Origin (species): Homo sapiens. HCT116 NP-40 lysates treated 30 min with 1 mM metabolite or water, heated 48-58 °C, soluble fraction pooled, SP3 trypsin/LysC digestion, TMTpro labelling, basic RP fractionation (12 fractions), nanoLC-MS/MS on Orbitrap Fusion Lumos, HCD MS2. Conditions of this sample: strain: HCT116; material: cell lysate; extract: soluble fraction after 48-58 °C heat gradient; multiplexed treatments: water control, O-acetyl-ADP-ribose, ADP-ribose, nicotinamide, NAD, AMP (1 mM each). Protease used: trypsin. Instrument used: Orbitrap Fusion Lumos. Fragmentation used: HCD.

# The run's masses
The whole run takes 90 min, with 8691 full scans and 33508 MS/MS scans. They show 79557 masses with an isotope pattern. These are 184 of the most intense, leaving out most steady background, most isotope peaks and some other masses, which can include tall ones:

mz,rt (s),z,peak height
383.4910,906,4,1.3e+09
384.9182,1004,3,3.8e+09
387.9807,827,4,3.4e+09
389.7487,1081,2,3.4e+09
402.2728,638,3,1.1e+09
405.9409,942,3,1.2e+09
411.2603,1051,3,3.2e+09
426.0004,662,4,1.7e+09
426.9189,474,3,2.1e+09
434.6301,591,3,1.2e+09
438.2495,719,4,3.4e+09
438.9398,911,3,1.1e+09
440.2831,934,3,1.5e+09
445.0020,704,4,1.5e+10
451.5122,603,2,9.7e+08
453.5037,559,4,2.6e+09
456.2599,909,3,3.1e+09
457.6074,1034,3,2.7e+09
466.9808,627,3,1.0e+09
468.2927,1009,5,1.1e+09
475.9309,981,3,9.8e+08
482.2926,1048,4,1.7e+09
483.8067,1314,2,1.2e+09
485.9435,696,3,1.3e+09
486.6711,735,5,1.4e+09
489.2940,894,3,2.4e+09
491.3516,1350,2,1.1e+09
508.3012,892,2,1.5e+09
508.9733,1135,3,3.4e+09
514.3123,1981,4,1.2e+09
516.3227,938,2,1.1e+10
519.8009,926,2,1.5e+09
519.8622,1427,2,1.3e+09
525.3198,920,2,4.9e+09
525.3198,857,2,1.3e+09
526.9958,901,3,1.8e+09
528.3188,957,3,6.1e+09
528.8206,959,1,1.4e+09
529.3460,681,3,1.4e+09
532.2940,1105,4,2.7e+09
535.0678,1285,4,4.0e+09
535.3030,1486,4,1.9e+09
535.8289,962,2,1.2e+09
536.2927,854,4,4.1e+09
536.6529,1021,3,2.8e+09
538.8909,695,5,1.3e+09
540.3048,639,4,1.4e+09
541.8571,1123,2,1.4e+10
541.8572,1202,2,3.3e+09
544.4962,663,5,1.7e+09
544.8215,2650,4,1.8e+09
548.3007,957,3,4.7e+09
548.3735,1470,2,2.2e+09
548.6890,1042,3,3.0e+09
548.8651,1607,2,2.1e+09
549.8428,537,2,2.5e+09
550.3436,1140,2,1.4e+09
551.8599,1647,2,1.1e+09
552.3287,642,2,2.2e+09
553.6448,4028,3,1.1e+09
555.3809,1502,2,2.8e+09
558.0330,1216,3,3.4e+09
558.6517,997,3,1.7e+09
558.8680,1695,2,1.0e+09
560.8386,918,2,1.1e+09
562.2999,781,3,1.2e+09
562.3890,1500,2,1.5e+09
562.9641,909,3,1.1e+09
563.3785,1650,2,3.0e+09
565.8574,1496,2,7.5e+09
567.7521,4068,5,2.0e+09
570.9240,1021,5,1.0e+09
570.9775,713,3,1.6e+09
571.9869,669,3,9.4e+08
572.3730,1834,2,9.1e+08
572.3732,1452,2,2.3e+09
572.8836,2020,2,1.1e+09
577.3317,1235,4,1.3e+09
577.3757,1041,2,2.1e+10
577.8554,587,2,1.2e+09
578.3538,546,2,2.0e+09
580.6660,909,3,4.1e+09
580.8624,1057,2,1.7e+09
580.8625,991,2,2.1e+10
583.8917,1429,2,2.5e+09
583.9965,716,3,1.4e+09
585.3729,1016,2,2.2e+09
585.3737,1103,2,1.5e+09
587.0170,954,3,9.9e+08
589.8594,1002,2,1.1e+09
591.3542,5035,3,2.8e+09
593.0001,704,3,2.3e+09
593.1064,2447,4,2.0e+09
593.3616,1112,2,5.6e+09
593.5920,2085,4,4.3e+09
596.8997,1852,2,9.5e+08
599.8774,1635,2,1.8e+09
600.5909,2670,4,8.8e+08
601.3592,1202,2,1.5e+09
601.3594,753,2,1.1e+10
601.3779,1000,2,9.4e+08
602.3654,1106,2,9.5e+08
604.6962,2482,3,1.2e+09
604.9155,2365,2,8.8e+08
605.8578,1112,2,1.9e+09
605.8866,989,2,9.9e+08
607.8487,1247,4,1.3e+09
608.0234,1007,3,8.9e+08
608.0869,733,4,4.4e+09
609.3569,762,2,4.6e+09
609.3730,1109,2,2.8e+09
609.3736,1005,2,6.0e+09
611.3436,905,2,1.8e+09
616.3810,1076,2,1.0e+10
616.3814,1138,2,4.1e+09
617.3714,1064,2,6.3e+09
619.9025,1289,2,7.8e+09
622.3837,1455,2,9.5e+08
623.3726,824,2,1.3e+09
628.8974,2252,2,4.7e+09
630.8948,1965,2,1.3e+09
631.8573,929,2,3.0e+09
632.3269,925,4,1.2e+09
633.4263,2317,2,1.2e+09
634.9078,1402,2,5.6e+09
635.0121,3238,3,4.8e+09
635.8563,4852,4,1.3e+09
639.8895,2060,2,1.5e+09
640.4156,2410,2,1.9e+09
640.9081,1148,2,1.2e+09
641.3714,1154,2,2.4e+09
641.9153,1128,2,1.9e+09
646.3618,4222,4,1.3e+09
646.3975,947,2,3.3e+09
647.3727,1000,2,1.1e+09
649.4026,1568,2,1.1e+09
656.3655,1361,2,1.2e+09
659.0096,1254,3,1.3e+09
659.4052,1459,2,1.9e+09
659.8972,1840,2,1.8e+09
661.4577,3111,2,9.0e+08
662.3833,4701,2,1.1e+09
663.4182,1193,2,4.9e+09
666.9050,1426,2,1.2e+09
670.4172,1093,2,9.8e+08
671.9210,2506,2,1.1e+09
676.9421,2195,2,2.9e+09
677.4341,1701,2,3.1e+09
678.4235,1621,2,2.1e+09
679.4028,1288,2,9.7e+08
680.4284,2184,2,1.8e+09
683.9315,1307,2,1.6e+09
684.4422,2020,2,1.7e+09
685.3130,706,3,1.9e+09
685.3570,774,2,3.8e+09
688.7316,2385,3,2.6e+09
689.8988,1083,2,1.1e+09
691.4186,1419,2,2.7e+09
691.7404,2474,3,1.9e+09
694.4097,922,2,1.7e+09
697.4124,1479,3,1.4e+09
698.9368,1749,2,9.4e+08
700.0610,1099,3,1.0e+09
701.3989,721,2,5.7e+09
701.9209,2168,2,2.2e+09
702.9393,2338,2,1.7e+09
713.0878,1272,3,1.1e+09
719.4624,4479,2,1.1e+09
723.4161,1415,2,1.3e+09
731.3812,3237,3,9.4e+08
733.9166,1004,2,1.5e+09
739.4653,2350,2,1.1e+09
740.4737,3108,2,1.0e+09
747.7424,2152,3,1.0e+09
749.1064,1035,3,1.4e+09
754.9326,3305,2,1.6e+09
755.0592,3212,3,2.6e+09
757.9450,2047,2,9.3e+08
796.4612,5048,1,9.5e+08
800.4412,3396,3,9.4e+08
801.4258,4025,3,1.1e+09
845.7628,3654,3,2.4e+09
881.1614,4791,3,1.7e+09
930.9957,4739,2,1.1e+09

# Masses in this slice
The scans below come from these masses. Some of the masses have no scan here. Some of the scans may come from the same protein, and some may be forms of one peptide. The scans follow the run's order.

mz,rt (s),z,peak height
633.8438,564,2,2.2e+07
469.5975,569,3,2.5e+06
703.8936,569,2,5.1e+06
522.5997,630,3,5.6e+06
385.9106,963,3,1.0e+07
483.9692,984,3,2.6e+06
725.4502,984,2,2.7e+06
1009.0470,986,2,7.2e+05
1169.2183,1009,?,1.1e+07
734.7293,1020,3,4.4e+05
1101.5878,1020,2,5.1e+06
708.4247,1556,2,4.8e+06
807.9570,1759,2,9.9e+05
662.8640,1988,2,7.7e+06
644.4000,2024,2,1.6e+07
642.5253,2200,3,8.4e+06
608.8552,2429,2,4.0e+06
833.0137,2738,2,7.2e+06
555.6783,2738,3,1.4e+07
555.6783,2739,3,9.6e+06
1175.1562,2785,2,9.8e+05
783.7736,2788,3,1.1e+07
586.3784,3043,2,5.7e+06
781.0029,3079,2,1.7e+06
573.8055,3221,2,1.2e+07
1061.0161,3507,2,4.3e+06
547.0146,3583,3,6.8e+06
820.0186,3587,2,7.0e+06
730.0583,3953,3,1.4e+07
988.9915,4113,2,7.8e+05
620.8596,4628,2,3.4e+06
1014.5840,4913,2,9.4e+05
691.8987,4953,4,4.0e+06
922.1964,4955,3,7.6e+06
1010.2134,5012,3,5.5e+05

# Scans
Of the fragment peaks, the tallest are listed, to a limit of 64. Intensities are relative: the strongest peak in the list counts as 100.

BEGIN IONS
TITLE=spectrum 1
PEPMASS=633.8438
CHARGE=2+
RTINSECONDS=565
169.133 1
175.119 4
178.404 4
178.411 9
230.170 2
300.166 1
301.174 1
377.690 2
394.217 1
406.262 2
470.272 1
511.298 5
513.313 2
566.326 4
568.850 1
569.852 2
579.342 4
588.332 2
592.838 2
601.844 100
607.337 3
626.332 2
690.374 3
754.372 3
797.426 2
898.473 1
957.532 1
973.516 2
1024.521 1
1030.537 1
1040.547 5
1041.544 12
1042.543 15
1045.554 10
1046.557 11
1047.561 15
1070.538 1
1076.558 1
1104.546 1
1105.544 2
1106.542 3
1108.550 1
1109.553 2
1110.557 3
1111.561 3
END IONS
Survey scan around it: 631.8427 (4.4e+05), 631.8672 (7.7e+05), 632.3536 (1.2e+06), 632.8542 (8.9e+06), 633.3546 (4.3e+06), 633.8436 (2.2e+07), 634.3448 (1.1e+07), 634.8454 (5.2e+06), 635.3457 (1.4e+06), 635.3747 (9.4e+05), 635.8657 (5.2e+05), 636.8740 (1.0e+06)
Marked peaks:
  175.119 y1
  513.313 y5
  406.262 b1
  607.337 b3
  754.372 b4
  300.166 y3-NH3
  797.426 y8-CH4SO
  690.374 b4-CH4SO
  957.532 b7-CH4SO
  579.342 a3
  601.844 prec-CH4SO^2
Candidate sequences:
* [+304.2071]-TSNM[+15.9949]PVAAR	0.65
* something unlisted	0.35
Protein: V-type proton ATPase catalytic subunit A (ATP6V1A, P38606), if the peptide is right

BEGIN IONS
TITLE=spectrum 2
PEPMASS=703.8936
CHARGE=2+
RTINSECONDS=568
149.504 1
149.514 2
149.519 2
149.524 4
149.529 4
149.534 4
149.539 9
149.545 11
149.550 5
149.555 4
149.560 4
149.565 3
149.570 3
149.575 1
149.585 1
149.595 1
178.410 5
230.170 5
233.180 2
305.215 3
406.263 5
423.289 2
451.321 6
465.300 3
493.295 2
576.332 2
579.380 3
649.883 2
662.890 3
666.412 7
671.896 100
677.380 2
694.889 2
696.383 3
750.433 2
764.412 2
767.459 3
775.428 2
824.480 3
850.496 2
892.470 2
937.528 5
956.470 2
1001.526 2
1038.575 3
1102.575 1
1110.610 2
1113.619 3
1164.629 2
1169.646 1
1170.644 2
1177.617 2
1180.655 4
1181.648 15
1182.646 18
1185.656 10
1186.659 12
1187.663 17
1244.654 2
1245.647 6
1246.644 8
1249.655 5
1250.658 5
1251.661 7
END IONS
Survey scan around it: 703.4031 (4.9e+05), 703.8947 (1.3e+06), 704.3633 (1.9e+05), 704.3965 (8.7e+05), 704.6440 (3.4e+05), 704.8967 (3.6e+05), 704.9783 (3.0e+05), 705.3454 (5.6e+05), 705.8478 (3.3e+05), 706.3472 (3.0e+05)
Marked peaks:
  451.321 y1
  579.380 y2
  666.412 y3
  767.459 y4
  1001.526 y6
  406.263 b1
  493.295 b2
  956.470 b6
  750.433 y4-NH3
  850.496 y5-CH4SO
  937.528 y6-CH4SO
  576.332 b3-CH4SO
  677.380 b4-CH4SO
  764.412 b5-CH4SO
  892.470 b6-CH4SO
  465.300 a2
  671.896 prec-CH4SO^2
  694.889 prec-H2O^2
  305.215 cleaved tag
Candidate sequences:
* [+304.2071]-TSM[+15.9949]TSQK[+304.2071]	0.90
Protein: Transforming acidic coiled-coil-containing protein 1 (TACC1, O75410)

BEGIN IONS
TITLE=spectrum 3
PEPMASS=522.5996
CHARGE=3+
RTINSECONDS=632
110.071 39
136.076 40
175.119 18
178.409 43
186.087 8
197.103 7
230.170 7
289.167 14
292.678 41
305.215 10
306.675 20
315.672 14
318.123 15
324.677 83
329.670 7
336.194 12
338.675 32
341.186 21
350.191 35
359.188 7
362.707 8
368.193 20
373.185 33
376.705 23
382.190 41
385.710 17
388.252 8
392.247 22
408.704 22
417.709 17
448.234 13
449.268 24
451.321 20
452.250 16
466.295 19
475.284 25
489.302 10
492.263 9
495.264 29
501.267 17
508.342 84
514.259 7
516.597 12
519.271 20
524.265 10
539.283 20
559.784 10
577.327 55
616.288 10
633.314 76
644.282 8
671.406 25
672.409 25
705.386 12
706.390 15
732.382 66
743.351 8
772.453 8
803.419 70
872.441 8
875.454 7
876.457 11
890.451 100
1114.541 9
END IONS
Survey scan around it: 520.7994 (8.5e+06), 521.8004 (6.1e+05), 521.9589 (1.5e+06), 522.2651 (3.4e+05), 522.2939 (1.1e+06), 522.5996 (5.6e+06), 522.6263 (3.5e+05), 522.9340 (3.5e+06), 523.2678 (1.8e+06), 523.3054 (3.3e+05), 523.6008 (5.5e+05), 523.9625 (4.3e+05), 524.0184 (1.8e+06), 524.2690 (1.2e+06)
Marked peaks:
  175.119 y1
  448.234 y3
  519.271 y4
  633.314 y5
  732.382 y6
  803.419 y7
  890.451 y8
  514.259 y9^2
  1114.541 y10
  452.250 b1
  539.283 b2
  338.675 b3^2
  382.190 b4^2
  417.709 b5^2
  524.265 b7^2
  559.784 b8^2
  318.123 y2-NH3
  616.288 y5-NH3
  872.441 y8-H2O
  475.284 b2-CH4SO
  329.670 b3-H2O^2
  373.185 b4-H2O^2
  408.704 b5-H2O^2
  501.267 prec-CH4SO^3
  516.597 prec-H2O^3
  186.087 int(NA)
  110.071 imm(H)
  305.215 cleaved tag
Candidate sequences:
* [+304.2071]-M[+15.9949]SHSAVNALC[+57.0215]R	0.99
Protein: Disco-interacting protein 2 homolog B (DIP2B, Q9P265)

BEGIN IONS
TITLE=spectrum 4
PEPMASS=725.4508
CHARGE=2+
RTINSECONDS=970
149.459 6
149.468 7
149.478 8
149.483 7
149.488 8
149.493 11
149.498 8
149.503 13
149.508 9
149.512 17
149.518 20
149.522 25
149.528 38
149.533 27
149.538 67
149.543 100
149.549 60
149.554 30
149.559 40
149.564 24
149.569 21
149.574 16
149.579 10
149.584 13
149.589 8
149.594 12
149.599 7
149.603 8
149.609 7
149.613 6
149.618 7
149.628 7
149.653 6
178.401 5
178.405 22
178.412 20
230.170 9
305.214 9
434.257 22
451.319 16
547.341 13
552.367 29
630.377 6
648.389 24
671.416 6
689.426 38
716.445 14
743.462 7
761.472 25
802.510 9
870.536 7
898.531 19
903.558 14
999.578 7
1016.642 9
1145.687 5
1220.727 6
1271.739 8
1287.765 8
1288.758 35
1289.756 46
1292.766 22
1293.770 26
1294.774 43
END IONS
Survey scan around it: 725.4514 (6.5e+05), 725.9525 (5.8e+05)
Marked peaks:
  451.319 y1
  552.367 y2
  689.426 y3
  802.510 y4
  903.558 y5
  1016.642 y6
  434.257 b1
  547.341 b2
  648.389 b3
  761.472 b4
  898.531 b5
  999.578 b6
  671.416 y3-H2O
  630.377 b3-H2O
  743.462 b4-H2O
  870.536 a5
  716.445 prec-H2O^2
  305.214 cleaved tag
Candidate sequences:
* [+304.2071]-EITIHTK[+304.2071]	0.99
Protein: Podocalyxin (PODXL, O00592)

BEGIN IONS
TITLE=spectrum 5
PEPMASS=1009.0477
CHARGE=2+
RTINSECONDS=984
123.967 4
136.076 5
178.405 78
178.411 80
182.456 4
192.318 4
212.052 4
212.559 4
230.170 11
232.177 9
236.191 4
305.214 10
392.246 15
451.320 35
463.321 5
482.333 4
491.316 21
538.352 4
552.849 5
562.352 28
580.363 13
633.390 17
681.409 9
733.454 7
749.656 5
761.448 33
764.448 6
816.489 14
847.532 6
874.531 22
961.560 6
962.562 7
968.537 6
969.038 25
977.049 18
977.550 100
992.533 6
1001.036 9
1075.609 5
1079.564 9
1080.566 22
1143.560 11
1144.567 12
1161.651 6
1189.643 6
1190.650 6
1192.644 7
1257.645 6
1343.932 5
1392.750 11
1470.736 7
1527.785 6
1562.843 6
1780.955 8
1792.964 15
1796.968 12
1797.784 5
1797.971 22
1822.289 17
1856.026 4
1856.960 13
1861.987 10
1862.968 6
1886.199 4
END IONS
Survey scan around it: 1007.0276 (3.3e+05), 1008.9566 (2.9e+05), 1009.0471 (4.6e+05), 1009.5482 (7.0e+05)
Marked peaks:
  451.320 y1
  580.363 y2
  681.409 y3
  1143.560 y7
  392.246 b1
  491.316 b2
  562.352 b3
  633.390 b4
  761.448 b5
  874.531 b6
  961.560 b7
  1075.609 b8
  1189.643 b9
  764.448 y4-CH4SO
  992.533 y6-CH4SO
  1079.564 y7-CH4SO
  1192.644 y8-CH4SO
  463.321 a2
  733.454 a5
  1161.651 a9
  977.049 prec-CH4SO^2
  305.214 cleaved tag
  962.562 b7+i
  1144.567 y7+i
  1190.650 b9+i
Candidate sequences:
* [+304.2071]-SVAAQISNNM[+15.9949]TEK[+304.2071]	0.99
Protein: Rab3 GTPase-activating protein non-catalytic subunit (RAB3GAP2, Q9H2M9)

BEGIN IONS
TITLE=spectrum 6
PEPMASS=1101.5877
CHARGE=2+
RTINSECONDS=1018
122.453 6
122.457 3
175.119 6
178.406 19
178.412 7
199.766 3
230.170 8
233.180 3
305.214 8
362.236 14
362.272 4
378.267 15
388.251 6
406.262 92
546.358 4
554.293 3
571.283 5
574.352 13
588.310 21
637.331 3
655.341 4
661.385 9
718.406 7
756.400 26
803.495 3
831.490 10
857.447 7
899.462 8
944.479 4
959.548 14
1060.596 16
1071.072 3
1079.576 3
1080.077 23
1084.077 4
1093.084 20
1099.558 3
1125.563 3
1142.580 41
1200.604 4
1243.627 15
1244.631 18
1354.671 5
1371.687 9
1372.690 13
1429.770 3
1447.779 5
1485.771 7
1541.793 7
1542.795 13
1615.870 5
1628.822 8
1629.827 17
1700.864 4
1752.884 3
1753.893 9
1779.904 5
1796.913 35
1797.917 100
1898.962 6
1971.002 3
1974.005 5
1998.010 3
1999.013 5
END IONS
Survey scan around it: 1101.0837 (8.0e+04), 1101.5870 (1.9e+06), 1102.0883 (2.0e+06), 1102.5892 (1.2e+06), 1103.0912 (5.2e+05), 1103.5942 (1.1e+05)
Marked peaks:
  175.119 y1
  588.310 y6
  756.400 y8
  857.447 y9
  944.479 y10
  1142.580 y12
  1243.627 y13
  1371.687 y14
  1541.793 y16
  1628.822 y17
  1796.913 y19
  406.262 b1
  574.352 b3
  661.385 b4
  718.406 b5
  831.490 b6
  959.548 b7
  1060.596 b8
  571.283 y6-NH3
  1125.563 y12-NH3
  1354.671 y14-NH3
  378.267 a1
  546.358 a3
  803.495 a6
  1093.084 prec-NH3^2
  554.293 int(PASGLQ)
  305.214 cleaved tag
  1244.631 y13+i
  1372.690 y14+i
  1542.795 y16+i
Candidate sequences:
* [+304.2071]-TPASGLQTPTSTPAPGSATR	0.99
Protein: Splicing factor ESS-2 homolog (ESS2, Q96DF8)

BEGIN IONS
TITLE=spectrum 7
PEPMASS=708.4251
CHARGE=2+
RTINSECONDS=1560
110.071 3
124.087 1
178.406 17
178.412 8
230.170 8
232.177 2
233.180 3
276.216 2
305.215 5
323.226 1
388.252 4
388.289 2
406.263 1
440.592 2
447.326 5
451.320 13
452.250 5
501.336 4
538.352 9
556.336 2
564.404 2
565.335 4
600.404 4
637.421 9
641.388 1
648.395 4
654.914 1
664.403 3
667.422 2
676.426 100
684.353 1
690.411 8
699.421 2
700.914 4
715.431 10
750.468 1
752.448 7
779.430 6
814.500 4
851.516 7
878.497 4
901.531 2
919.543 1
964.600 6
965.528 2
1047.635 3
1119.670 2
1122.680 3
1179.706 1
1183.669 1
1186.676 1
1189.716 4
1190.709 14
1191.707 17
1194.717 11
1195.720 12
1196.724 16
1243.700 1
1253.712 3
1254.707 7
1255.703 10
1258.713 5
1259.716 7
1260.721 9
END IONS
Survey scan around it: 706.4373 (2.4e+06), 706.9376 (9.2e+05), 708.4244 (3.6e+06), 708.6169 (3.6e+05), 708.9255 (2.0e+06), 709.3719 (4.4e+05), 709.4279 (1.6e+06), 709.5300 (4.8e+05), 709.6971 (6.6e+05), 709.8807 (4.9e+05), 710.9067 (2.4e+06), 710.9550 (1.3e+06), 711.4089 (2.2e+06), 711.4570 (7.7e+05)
Marked peaks:
  451.320 y1
  538.352 y2
  637.421 y3
  752.448 y4
  851.516 y5
  964.600 y6
  452.250 b1
  565.335 b2
  664.403 b3
  779.430 b4
  878.497 b5
  965.528 b6
  501.336 b2-CH4SO
  600.404 b3-CH4SO
  715.431 b4-CH4SO
  814.500 b5-CH4SO
  901.531 b6-CH4SO
  676.426 prec-CH4SO^2
  699.421 prec-H2O^2
  305.215 cleaved tag
Candidate sequences:
* [+304.2071]-M[+15.9949]IVDVSK[+304.2071]	0.99
Protein: Disco-interacting protein 2 homolog B (DIP2B, Q9P265)

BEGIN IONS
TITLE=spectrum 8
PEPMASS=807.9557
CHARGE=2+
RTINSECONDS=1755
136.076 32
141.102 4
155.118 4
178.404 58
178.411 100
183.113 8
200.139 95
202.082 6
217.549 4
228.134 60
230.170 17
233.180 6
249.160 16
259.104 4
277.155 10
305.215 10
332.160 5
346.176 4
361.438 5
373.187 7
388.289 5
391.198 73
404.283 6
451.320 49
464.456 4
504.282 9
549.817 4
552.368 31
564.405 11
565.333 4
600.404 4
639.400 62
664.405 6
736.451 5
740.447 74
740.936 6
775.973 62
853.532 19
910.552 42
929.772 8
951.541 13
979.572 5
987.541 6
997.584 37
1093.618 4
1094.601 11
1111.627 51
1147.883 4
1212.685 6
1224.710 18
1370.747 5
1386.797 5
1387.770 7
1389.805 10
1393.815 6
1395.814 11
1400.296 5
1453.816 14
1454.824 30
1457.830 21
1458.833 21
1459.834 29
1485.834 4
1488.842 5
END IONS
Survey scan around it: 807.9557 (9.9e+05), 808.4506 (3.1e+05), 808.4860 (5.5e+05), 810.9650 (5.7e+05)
Marked peaks:
  451.320 y1
  552.368 y2
  639.400 y3
  740.447 y4
  853.532 y5
  910.552 y6
  997.584 y7
  1111.627 y8
  1224.710 y9
  1387.770 y10
  228.134 b2
  391.198 b3
  504.282 b4
  979.572 y7-H2O
  1093.618 y8-H2O
  1094.601 y8-NH3
  1370.747 y10-NH3
  373.187 b3-H2O
  200.139 a2
  202.082 int(NS)
  249.160 int(IY-CO)
  259.104 int(NSG)
  277.155 int(IY)
  136.076 imm(Y)
  305.215 cleaved tag
Candidate sequences:
* NIYLNSGLTSTK[+304.2071]	0.99
Protein: Disintegrin and metalloproteinase domain-containing protein 17 (ADAM17, P78536)

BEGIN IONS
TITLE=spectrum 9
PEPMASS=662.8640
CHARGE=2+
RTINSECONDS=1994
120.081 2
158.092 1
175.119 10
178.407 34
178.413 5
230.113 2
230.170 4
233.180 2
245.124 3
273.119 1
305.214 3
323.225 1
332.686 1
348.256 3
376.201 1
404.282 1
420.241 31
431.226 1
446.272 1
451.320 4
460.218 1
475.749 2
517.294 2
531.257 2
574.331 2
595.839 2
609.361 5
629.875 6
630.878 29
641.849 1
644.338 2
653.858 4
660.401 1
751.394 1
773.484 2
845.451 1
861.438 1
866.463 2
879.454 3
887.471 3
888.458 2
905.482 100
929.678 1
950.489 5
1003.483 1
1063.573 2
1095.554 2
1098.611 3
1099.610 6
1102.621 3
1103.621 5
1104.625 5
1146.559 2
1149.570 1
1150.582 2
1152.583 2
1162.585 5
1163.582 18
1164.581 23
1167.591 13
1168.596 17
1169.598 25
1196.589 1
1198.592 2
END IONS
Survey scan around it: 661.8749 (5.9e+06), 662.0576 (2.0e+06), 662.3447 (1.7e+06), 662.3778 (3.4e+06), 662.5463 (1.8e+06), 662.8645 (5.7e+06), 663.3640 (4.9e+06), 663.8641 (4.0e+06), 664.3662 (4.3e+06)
Marked peaks:
  175.119 y1
  446.272 y4
  574.331 y5
  905.482 y8
  420.241 b1
  517.294 b2
  751.394 b4
  879.454 b5
  950.489 b6
  1063.573 b7
  158.092 y1-NH3
  245.124 y2-NH3
  644.338 y6-NH3
  887.471 y8-H2O
  888.458 y8-NH3
  861.438 b5-H2O
  653.858 prec-H2O^2
  460.218 int(PFSQ)
  531.257 int(PFSQA)
  120.081 imm(F)
  305.214 cleaved tag
Candidate sequences:
* [+304.2071]-DPFSQALSR	0.99
Protein: Splicing factor ESS-2 homolog (ESS2, Q96DF8)

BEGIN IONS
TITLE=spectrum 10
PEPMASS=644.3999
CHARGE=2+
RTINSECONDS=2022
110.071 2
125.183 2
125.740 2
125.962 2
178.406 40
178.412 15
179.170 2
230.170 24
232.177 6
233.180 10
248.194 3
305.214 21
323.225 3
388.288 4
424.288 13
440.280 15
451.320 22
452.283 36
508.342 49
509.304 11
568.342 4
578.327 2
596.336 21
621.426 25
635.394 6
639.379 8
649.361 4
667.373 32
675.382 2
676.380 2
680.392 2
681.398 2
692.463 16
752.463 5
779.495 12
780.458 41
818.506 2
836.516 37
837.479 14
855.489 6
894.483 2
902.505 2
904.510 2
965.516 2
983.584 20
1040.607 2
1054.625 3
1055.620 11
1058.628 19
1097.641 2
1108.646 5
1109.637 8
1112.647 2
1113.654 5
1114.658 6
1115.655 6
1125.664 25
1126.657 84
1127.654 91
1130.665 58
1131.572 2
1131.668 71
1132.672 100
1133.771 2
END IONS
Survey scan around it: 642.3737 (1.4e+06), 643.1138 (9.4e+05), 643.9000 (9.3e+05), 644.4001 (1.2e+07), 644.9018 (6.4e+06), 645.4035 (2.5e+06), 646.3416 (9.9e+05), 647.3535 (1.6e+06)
Marked peaks:
  451.320 y1
  508.342 y2
  621.426 y3
  692.463 y4
  779.495 y5
  836.516 y6
  452.283 b1
  509.304 b2
  596.336 b3
  667.373 b4
  780.458 b5
  837.479 b6
  818.506 y6-H2O
  578.327 b3-H2O
  649.361 b4-H2O
  424.288 a1
  568.342 a3
  639.379 a4
  752.463 a5
  635.394 prec-H2O^2
  305.214 cleaved tag
Candidate sequences:
* [+304.2071]-FGSALGK[+304.2071]	0.99
Protein: Splicing factor ESS-2 homolog (ESS2, Q96DF8)

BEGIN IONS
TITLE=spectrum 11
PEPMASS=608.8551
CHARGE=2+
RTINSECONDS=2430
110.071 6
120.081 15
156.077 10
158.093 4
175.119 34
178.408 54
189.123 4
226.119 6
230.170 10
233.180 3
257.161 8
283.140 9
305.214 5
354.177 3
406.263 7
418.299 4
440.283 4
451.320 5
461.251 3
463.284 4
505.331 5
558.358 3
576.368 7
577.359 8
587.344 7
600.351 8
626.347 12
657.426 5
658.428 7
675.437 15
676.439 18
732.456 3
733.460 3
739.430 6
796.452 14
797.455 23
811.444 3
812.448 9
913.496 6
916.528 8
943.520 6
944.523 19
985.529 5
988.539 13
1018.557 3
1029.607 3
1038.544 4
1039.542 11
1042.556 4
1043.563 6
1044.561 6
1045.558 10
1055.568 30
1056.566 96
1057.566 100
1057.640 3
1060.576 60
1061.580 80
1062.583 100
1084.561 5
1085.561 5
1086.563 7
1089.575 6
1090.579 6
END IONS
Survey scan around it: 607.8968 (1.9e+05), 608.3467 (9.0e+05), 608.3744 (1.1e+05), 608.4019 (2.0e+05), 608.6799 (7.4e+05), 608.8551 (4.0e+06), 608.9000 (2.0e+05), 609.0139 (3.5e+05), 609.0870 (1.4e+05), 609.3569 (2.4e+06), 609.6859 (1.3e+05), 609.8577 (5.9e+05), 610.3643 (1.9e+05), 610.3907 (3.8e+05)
Marked peaks:
  175.119 y1
  811.444 y7
  406.263 b1
  463.284 b2
  626.347 b3
  739.430 b4
  796.452 b5
  943.520 b6
  158.093 y1-NH3
  257.161 y2-NH3
  461.251 y4-NH3
  120.081 imm(F)
  305.214 cleaved tag
Candidate sequences:
* [+304.2071]-TGYLGFVR	0.90
Protein: Disco-interacting protein 2 homolog B (DIP2B, Q9P265)

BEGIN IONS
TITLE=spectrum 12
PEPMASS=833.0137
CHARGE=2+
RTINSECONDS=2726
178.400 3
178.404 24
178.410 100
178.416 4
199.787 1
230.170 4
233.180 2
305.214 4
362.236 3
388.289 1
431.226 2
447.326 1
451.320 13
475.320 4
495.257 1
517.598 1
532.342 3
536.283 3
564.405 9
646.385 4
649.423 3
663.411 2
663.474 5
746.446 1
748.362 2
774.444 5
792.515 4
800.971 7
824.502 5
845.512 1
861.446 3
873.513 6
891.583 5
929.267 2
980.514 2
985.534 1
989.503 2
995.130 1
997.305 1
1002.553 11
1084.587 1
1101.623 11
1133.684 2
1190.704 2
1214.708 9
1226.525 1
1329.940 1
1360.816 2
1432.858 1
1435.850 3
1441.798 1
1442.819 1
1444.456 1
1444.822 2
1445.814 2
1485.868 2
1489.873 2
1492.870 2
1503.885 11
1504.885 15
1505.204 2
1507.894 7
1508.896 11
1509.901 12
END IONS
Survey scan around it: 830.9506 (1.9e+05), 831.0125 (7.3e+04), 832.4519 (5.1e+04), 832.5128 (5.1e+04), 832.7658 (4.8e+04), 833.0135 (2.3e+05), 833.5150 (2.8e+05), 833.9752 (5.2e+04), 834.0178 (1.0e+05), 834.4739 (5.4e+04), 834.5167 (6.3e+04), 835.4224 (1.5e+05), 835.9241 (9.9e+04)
Marked peaks:
  451.320 y1
  564.405 y2
  663.474 y3
  792.515 y4
  891.583 y5
  1133.684 y7
  1190.704 y8
  362.236 b1
  475.320 b2
  532.342 b3
  646.385 b4
  774.444 b5
  873.513 b6
  1002.553 b7
  1101.623 b8
  1214.708 b9
  985.534 b7-NH3
  1084.587 b8-NH3
  447.326 a2
  746.446 a5
  845.512 a6
  824.502 prec-NH3^2
  305.214 cleaved tag
Candidate sequences:
* [+304.2071]-GLGNQVEVLK[+304.2071]	0.99
Protein: Disco-interacting protein 2 homolog B (DIP2B, Q9P265)

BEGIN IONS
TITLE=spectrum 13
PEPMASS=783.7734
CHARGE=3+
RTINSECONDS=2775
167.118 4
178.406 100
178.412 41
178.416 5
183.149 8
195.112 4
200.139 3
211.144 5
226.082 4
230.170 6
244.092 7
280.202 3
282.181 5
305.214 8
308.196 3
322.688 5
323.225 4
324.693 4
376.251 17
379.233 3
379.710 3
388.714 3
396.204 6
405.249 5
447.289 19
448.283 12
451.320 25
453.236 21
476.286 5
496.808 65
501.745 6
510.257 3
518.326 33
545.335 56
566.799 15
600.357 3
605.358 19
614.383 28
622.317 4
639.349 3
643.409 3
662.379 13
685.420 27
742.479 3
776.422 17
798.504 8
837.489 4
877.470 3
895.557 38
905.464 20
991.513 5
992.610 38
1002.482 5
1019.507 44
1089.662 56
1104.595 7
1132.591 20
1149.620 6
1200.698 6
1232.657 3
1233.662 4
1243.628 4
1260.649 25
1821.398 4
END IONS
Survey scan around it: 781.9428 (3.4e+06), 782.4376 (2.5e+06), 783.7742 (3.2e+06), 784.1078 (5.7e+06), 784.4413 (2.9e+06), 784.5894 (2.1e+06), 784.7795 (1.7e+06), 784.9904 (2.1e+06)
Marked peaks:
  451.320 y1
  614.383 y2
  685.420 y3
  798.504 y4
  895.557 y5
  448.283 y5^2
  992.610 y6
  496.808 y6^2
  1089.662 y7
  545.335 y7^2
  376.251 b1
  447.289 b2
  518.326 b3
  605.358 b4
  662.379 b5
  776.422 b6
  905.464 b7
  1019.507 b8
  1132.591 b9
  1260.649 b10
  1200.698 y8-NH3
  1002.482 b8-NH3
  1243.628 b10-NH3
  877.470 a7
  991.513 a8
  1104.595 a9
  1232.657 a10
  167.118 int(PP-CO)
  183.149 int(PL-CO)
  195.112 int(PP)
  211.144 int(PL)
  226.082 int(NE-H2O)
  244.092 int(NE)
  282.181 int(PLA)
  308.196 int(PPL)
  379.233 int(PPLA)
  405.249 int(PPPL)
  476.286 int(PPPLA)
  639.349 int(PPPLAY)
  305.214 cleaved tag
  1233.662 a10+i
Candidate sequences:
* [+304.2071]-AAASGNENIQPPPLAYK[+304.2071]	0.99
Protein: Rab3 GTPase-activating protein non-catalytic subunit (RAB3GAP2, Q9H2M9)

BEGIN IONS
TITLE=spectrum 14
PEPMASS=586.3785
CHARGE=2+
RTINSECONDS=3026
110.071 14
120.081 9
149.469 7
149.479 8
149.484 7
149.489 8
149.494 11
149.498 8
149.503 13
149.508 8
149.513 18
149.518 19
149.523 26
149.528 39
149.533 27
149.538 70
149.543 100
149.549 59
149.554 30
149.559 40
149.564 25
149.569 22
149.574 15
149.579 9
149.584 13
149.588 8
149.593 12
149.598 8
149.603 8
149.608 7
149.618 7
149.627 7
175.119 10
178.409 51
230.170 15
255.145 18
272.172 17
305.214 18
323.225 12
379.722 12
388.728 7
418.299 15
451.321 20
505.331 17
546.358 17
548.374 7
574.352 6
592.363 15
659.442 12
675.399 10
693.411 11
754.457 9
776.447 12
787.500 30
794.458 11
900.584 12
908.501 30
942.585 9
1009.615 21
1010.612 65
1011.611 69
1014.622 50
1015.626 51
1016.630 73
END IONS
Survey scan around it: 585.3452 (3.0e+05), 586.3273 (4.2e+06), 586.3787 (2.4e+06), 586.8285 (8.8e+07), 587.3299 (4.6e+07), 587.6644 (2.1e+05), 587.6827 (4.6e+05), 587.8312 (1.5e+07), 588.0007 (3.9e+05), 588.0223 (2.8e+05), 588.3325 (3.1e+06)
Marked peaks:
  175.119 y1
  272.172 y2
  754.457 y6
  418.299 b1
  546.358 b2
  659.442 b3
  787.500 b4
  900.584 b5
  255.145 y2-NH3
  305.214 cleaved tag
Candidate sequences:
* [+304.2071]-LQLQIPR	0.75
* something unlisted	0.25
Protein: Proteasome activator complex subunit 1 (PSME1, Q06323) (or a close relative), if the peptide is right

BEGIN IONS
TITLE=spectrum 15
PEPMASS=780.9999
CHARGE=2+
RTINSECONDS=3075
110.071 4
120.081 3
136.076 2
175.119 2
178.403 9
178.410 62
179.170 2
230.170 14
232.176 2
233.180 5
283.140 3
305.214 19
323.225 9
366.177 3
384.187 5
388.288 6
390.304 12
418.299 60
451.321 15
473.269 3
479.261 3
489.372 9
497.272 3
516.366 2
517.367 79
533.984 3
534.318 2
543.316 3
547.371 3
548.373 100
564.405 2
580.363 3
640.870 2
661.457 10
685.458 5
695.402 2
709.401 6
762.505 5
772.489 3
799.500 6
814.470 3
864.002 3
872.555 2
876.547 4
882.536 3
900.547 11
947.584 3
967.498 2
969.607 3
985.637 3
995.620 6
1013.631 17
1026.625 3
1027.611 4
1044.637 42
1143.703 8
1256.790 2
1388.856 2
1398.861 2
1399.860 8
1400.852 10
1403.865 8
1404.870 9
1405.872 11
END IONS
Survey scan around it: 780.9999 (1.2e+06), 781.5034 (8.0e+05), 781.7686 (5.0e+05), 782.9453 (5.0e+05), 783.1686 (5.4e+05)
Marked peaks:
  451.321 y1
  548.373 y2
  661.457 y3
  762.505 y4
  876.547 y5
  947.584 y6
  1044.637 y7
  1143.703 y8
  418.299 b1
  517.367 b2
  685.458 b4
  799.500 b5
  900.547 b6
  1013.631 b7
  1026.625 y7-H2O
  1027.611 y7-NH3
  882.536 b6-H2O
  995.620 b7-H2O
  390.304 a1
  489.372 a2
  872.555 a6
  985.637 a7
  772.489 prec-NH3^2
  283.140 int(PAN)
  384.187 int(PANT)
  497.272 int(PANTL)
  305.214 cleaved tag
Candidate sequences:
* [+304.2071]-LVPANTLPK[+304.2071]	0.99
Protein: Disco-interacting protein 2 homolog B (DIP2B, Q9P265) (or a close relative)

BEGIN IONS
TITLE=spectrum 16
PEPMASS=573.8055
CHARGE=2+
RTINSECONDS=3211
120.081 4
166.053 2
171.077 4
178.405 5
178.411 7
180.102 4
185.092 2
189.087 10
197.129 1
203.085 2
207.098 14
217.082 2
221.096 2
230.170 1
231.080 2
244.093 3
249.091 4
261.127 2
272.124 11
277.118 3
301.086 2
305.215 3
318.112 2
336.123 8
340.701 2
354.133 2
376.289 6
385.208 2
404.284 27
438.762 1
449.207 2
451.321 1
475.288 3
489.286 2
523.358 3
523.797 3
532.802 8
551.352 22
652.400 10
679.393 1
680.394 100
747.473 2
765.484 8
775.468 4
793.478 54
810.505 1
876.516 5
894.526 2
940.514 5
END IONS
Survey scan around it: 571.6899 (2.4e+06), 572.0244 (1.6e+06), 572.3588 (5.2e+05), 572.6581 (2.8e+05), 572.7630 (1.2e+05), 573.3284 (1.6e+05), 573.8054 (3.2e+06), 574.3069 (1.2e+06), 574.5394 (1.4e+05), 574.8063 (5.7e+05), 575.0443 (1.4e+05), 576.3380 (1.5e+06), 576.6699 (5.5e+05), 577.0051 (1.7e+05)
Marked peaks:
  207.098 y2
  354.133 y3
  404.284 b1
  551.352 b2
  680.394 b3
  793.478 b4
  940.514 b5
  189.087 y2-H2O
  336.123 y3-H2O
  449.207 y4-H2O
  775.468 b4-H2O
  876.516 b5-CH4SO
  376.289 a1
  523.358 a2
  652.400 a3
  765.484 a4
  221.096 int(M[+15.9949]T-CO)
  231.080 int(M[+15.9949]T-H2O)
  249.091 int(M[+15.9949]T)
  261.127 int(LM[+15.9949])
  277.118 int(FE)
  120.081 imm(F)
  305.215 cleaved tag
Candidate sequences:
* [+304.2071]-VFELM[+15.9949]TS	0.98
Protein: Proteasome activator complex subunit 1 (PSME1, Q06323)

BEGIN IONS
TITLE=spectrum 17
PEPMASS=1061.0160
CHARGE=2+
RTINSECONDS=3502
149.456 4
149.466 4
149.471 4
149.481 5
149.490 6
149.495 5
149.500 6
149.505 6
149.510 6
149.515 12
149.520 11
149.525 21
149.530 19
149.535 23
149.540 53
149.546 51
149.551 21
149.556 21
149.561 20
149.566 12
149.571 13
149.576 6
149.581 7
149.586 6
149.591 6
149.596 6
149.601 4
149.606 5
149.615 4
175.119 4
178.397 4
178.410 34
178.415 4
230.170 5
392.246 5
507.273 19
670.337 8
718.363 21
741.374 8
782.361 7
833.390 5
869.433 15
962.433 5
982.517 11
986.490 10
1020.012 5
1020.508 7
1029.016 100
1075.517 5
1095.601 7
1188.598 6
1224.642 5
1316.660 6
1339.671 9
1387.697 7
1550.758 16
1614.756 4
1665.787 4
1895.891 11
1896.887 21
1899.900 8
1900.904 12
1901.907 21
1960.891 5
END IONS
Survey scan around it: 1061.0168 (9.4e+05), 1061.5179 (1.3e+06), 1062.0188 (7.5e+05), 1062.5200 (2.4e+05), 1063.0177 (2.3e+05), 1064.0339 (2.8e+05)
Marked peaks:
  175.119 y1
  782.361 y6
  392.246 b1
  507.273 b2
  670.337 b3
  741.374 b4
  869.433 b5
  982.517 b6
  1095.601 b7
  1224.642 b8
  1339.671 b9
  1614.756 b11
  718.363 y6-CH4SO
  833.390 y7-CH4SO
  962.433 y8-CH4SO
  1075.517 y9-CH4SO
  1188.598 y10-CH4SO
  1316.660 y11-CH4SO
  1387.697 y12-CH4SO
  1550.758 y13-CH4SO
  1665.787 y14-CH4SO
  1029.016 prec-CH4SO^2
Candidate sequences:
* [+304.2071]-SDYAQLLEDM[+15.9949]QNAFR	0.90
Protein: V-type proton ATPase catalytic subunit A (ATP6V1A, P38606)

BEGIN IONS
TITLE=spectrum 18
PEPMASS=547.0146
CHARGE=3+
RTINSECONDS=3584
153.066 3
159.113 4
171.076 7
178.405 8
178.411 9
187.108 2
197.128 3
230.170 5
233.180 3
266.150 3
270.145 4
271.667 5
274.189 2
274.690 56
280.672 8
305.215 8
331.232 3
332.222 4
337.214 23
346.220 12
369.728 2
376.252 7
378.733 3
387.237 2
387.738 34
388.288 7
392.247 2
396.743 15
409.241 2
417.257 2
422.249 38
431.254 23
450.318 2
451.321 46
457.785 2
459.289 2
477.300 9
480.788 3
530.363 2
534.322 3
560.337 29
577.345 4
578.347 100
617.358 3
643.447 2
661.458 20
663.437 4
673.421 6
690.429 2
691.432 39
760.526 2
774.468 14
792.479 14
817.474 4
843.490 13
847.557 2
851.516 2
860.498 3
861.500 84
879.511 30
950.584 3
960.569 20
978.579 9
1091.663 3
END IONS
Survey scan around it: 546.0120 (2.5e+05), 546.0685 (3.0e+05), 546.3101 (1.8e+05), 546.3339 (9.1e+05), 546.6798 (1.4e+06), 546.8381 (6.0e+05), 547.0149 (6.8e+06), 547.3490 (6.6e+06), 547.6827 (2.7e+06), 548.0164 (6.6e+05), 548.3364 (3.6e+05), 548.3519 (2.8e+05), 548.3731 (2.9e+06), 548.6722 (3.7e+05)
Marked peaks:
  451.321 y1
  274.690 y2^2
  661.458 y3
  331.232 y3^2
  760.526 y4
  847.557 y5
  376.252 b1
  477.300 b2
  578.347 b3
  691.432 b4
  792.479 b5
  879.511 b6
  978.579 b7
  1091.663 b8
  530.363 y2-H2O
  643.447 y3-H2O
  459.289 b2-H2O
  560.337 b3-H2O
  673.421 b4-H2O
  774.468 b5-H2O
  861.500 b6-H2O
  960.569 b7-H2O
  663.437 a4
  851.516 a6
  950.584 a7
  159.113 int(SV-CO)
  187.108 int(SV)
  305.215 cleaved tag
Candidate sequences:
* [+304.2071]-ATTITSVLPK[+304.2071]	0.99
Protein: Carbamoyl-phosphate synthase [ammonia], mitochondrial (CPS1, P31327)

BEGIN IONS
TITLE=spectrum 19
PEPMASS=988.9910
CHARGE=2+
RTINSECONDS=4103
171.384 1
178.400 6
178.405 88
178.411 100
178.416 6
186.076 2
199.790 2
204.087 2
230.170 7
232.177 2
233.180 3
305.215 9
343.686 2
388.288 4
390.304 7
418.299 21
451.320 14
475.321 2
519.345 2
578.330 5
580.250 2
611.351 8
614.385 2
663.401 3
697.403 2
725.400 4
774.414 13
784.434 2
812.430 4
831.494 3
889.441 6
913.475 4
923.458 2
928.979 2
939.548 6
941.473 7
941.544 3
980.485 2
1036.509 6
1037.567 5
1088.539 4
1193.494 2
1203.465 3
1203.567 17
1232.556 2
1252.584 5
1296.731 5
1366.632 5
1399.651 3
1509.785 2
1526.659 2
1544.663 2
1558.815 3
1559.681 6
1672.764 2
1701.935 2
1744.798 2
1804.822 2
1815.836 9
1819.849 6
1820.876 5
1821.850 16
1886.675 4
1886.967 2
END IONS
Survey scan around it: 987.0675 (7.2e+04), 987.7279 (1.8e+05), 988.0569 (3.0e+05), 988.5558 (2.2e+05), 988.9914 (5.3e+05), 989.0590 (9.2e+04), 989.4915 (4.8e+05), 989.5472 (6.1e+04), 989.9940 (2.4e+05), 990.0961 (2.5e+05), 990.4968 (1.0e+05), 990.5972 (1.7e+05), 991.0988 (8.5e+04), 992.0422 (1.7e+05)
Marked peaks:
  451.320 y1
  611.351 y2
  774.414 y3
  889.441 y4
  1036.509 y5
  1252.584 y7
  1399.651 y8
  1559.681 y9
  418.299 b1
  578.330 b2
  725.400 b3
  812.430 b4
  941.473 b5
  1088.539 b6
  1203.567 b7
  1366.632 b8
  1526.659 b9
  923.458 b5-H2O
  390.304 a1
  697.403 a3
  784.434 a4
  913.475 a5
  980.485 prec-NH3^2
  305.215 cleaved tag
Candidate sequences:
* [+304.2071]-LC[+57.0215]FSEFDYC[+57.0215]K[+304.2071]	0.99
Protein: Zinc finger MYM-type protein 1 (ZMYM1, Q5SVZ6)

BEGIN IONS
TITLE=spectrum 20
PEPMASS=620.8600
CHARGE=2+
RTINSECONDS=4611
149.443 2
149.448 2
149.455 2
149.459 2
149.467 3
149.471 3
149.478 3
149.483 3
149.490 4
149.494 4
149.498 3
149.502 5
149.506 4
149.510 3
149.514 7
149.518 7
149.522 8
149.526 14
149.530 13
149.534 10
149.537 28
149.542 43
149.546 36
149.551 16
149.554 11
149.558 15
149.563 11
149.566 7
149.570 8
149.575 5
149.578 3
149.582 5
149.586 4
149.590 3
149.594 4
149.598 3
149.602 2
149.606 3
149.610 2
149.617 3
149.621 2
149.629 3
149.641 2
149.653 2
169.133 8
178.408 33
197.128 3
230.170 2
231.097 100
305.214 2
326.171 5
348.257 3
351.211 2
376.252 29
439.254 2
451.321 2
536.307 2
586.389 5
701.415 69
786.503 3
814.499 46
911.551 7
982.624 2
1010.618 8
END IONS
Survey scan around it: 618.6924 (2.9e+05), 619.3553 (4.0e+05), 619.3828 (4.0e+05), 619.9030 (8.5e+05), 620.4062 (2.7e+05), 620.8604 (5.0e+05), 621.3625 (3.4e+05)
Marked peaks:
  231.097 y2
  376.252 b1
  586.389 b3
  701.415 b4
  814.499 b5
  911.551 b6
  1010.618 b7
  348.257 a1
  786.503 a5
  982.624 a7
  169.133 int(PV-CO)
  197.128 int(PV)
  326.171 int(PLD)
  439.254 int(PLDI)
  536.307 int(PLDIP)
  305.214 cleaved tag
Candidate sequences:
* [+304.2071]-APLDIPVPD	0.98
Protein: Proteasome activator complex subunit 1 (PSME1, Q06323)

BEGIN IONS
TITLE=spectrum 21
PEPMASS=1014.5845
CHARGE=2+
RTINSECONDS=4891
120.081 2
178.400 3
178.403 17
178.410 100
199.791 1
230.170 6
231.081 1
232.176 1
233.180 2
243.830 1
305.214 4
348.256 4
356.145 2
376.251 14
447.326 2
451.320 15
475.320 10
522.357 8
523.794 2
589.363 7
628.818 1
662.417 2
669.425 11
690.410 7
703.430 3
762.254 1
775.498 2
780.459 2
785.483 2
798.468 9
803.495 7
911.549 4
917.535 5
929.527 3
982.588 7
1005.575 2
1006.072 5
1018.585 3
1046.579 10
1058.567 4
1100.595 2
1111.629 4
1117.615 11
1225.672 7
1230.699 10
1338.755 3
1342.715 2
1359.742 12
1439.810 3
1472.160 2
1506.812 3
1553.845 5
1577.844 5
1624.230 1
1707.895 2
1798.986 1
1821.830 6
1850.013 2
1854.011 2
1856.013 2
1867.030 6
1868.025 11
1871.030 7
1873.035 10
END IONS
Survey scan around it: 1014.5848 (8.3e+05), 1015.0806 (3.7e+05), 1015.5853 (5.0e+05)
Marked peaks:
  451.320 y1
  522.357 y2
  669.425 y3
  798.468 y4
  911.549 y5
  982.588 y6
  1111.629 y7
  1225.672 y8
  1338.755 y9
  1439.810 y10
  1553.845 y11
  376.251 b1
  475.320 b2
  589.363 b3
  690.410 b4
  803.495 b5
  917.535 b6
  1046.579 b7
  1117.615 b8
  1230.699 b9
  1359.742 b10
  1506.812 b11
  1577.844 b12
  780.459 y4-H2O
  785.483 b5-H2O
  1100.595 b8-NH3
  1342.715 b10-NH3
  348.256 a1
  447.326 a2
  662.417 a4
  775.498 a5
  1018.585 a7
  1005.575 prec-H2O^2
  1006.072 prec-NH3^2
  120.081 imm(F)
  305.214 cleaved tag
Candidate sequences:
* [+304.2071]-AVNTLNEALEFAK[+304.2071]	0.99
Protein: Carbamoyl-phosphate synthase [ammonia], mitochondrial (CPS1, P31327)

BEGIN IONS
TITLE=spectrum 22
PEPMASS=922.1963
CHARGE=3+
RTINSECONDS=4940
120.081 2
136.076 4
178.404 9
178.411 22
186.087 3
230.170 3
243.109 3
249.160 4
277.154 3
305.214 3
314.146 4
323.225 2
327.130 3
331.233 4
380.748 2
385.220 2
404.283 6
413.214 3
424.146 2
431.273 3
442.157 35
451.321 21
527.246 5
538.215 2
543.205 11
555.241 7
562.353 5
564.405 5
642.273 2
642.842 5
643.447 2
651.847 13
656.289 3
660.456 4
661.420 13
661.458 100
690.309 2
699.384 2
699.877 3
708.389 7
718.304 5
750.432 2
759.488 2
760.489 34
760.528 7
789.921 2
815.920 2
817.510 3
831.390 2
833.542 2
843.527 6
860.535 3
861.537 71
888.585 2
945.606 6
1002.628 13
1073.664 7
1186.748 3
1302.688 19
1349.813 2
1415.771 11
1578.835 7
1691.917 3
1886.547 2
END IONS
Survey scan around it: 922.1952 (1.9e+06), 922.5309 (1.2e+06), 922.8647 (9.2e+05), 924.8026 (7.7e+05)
Marked peaks:
  451.321 y1
  564.405 y2
  661.458 y3
  331.233 y3^2
  760.528 y4
  888.585 y5
  945.606 y6
  1002.628 y7
  1073.664 y8
  1186.748 y9
  1349.813 y10
  404.283 b1
  562.353 b3
  661.420 b4
  760.489 b5
  861.537 b6
  1302.688 b10
  1415.771 b11
  1578.835 b12
  1691.917 b13
  643.447 y3-H2O
  843.527 b6-H2O
  833.542 a6
  186.087 int(GQ)
  243.109 int(GGQ)
  249.160 int(IY-CO)
  277.154 int(IY)
  314.146 int(AGGQ)
  327.130 int(PDN)
  442.157 int(PDND)
  555.241 int(PDNDI)
  718.304 int(PDNDIY)
  136.076 imm(Y)
  305.214 cleaved tag
Candidate sequences:
* [+304.2071]-VGTVVTPDNDIYIAGGQVPLK[+304.2071]	0.99
Protein: Kelch repeat and BTB domain-containing protein 2 (KBTBD2, Q8IY47)

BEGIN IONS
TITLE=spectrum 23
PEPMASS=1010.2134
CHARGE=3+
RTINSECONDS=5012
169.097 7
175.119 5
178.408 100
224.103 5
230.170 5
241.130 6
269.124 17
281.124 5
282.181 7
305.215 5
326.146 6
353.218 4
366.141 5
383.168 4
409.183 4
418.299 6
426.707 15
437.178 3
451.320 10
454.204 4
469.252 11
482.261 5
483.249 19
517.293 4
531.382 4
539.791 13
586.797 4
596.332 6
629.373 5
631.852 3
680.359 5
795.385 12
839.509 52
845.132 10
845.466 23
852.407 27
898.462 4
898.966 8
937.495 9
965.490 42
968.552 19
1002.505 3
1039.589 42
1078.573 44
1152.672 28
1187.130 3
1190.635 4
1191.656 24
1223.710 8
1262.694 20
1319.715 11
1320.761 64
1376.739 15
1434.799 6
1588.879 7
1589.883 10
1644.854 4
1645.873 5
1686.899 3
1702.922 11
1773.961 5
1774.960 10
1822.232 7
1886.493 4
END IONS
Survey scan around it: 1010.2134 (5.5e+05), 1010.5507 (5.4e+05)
Marked peaks:
  175.119 y1
  629.373 y5
  839.509 y7
  968.552 y8
  1039.589 y9
  1152.672 y10
  1223.710 y11
  1320.761 y12
  1434.799 y13
  1588.879 y15
  1702.922 y17
  1773.961 y18
  517.293 b2-CH4SO
  680.359 b3-CH4SO
  795.385 b4-CH4SO
  852.407 b5-CH4SO
  965.490 b6-CH4SO
  1078.573 b7-CH4SO
  1191.656 b8-CH4SO
  1262.694 b9-CH4SO
  1319.715 b10-CH4SO
  1376.739 b11-CH4SO
  1644.854 b14-CH4SO
  269.124 int(PGN)
  282.181 int(PAL)
  326.146 int(GPGN)
  353.218 int(PALA)
  482.261 int(PALAE)
  305.215 cleaved tag
  1589.883 y15+i
Candidate sequences:
* [+304.2071]-M[+15.9949]EYDGILIAGGPGNPALAEPLIQNVR	0.99
Protein: Carbamoyl-phosphate synthase [ammonia], mitochondrial (CPS1, P31327)

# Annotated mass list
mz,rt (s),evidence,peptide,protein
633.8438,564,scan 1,[+304.2071]-TSNM[+15.9949]PVAAR (uncertain),"ATP6V1A, if the peptide is right"
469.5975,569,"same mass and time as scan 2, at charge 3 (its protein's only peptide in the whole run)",[+304.2071]-TSM[+15.9949]TSQK[+304.2071],TACC1 (rests on one peptide)
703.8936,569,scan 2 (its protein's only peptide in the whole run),[+304.2071]-TSM[+15.9949]TSQK[+304.2071],TACC1 (rests on one peptide)
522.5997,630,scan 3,[+304.2071]-M[+15.9949]SHSAVNALC[+57.0215]R,DIP2B
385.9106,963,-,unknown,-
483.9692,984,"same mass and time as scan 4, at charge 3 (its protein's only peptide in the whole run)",[+304.2071]-EITIHTK[+304.2071],PODXL (rests on one peptide)
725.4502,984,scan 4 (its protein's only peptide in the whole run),[+304.2071]-EITIHTK[+304.2071],PODXL (rests on one peptide)
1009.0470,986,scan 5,[+304.2071]-SVAAQISNNM[+15.9949]TEK[+304.2071],RAB3GAP2
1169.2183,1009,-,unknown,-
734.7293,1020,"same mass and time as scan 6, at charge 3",[+304.2071]-TPASGLQTPTSTPAPGSATR,ESS2
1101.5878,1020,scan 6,[+304.2071]-TPASGLQTPTSTPAPGSATR,ESS2
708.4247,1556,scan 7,[+304.2071]-M[+15.9949]IVDVSK[+304.2071],DIP2B
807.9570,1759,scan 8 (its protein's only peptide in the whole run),NIYLNSGLTSTK[+304.2071],ADAM17 (rests on one peptide)
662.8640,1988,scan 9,[+304.2071]-DPFSQALSR,ESS2
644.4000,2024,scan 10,[+304.2071]-FGSALGK[+304.2071],ESS2
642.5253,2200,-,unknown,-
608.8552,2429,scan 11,[+304.2071]-TGYLGFVR,DIP2B
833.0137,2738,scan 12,[+304.2071]-GLGNQVEVLK[+304.2071],DIP2B
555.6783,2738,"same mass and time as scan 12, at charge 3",[+304.2071]-GLGNQVEVLK[+304.2071],DIP2B
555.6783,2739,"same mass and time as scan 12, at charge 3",[+304.2071]-GLGNQVEVLK[+304.2071],DIP2B
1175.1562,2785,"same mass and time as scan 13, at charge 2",[+304.2071]-AAASGNENIQPPPLAYK[+304.2071],RAB3GAP2
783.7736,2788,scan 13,[+304.2071]-AAASGNENIQPPPLAYK[+304.2071],RAB3GAP2
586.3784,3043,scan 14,[+304.2071]-LQLQIPR (uncertain),"PSME1 (or a close relative), if the peptide is right"
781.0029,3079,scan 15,[+304.2071]-LVPANTLPK[+304.2071],DIP2B (or a close relative)
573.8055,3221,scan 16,[+304.2071]-VFELM[+15.9949]TS,PSME1
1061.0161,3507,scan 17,[+304.2071]-SDYAQLLEDM[+15.9949]QNAFR,ATP6V1A
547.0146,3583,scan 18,[+304.2071]-ATTITSVLPK[+304.2071],CPS1
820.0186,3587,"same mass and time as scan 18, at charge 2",[+304.2071]-ATTITSVLPK[+304.2071],CPS1
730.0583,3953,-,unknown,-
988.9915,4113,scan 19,[+304.2071]-LC[+57.0215]FSEFDYC[+57.0215]K[+304.2071],ZMYM1
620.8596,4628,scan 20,[+304.2071]-APLDIPVPD,PSME1
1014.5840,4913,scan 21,[+304.2071]-AVNTLNEALEFAK[+304.2071],CPS1
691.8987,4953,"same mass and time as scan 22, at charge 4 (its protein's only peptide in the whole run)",[+304.2071]-VGTVVTPDNDIYIAGGQVPLK[+304.2071],KBTBD2 (rests on one peptide)
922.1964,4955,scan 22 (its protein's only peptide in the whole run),[+304.2071]-VGTVVTPDNDIYIAGGQVPLK[+304.2071],KBTBD2 (rests on one peptide)
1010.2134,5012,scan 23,[+304.2071]-M[+15.9949]EYDGILIAGGPGNPALAEPLIQNVR,CPS1

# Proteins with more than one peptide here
- Scans 3, 7, 11, 12 and 15: 5 peptides of Disco-interacting protein 2 homolog B (DIP2B, Q9P265). These scans cover residues 898-906, 1093-1099, 1171-1181, 1261-1270 and 1435-1442 of its 1576 residues. 1 of the peptides could also come from a close relative.
- Scans 5 and 13: 2 peptides of Rab3 GTPase-activating protein non-catalytic subunit (RAB3GAP2, Q9H2M9). These scans cover residues 238-254 and 846-858 of its 1393 residues.
- Scans 6, 9 and 10: 3 peptides of Splicing factor ESS-2 homolog (ESS2, Q96DF8). These scans cover residues 87-93, 254-262 and 430-449 of its 476 residues.
- Scans 16 and 20: 2 peptides of Proteasome activator complex subunit 1 (PSME1, Q06323). These scans cover residues 59-67 and 156-162 of its 249 residues. Scan 14 may belong here too.
- Scans 18, 21 and 23: 3 peptides of Carbamoyl-phosphate synthase [ammonia], mitochondrial (CPS1, P31327). These scans cover residues 254-279, 403-412 and 1108-1120 of its 1500 residues.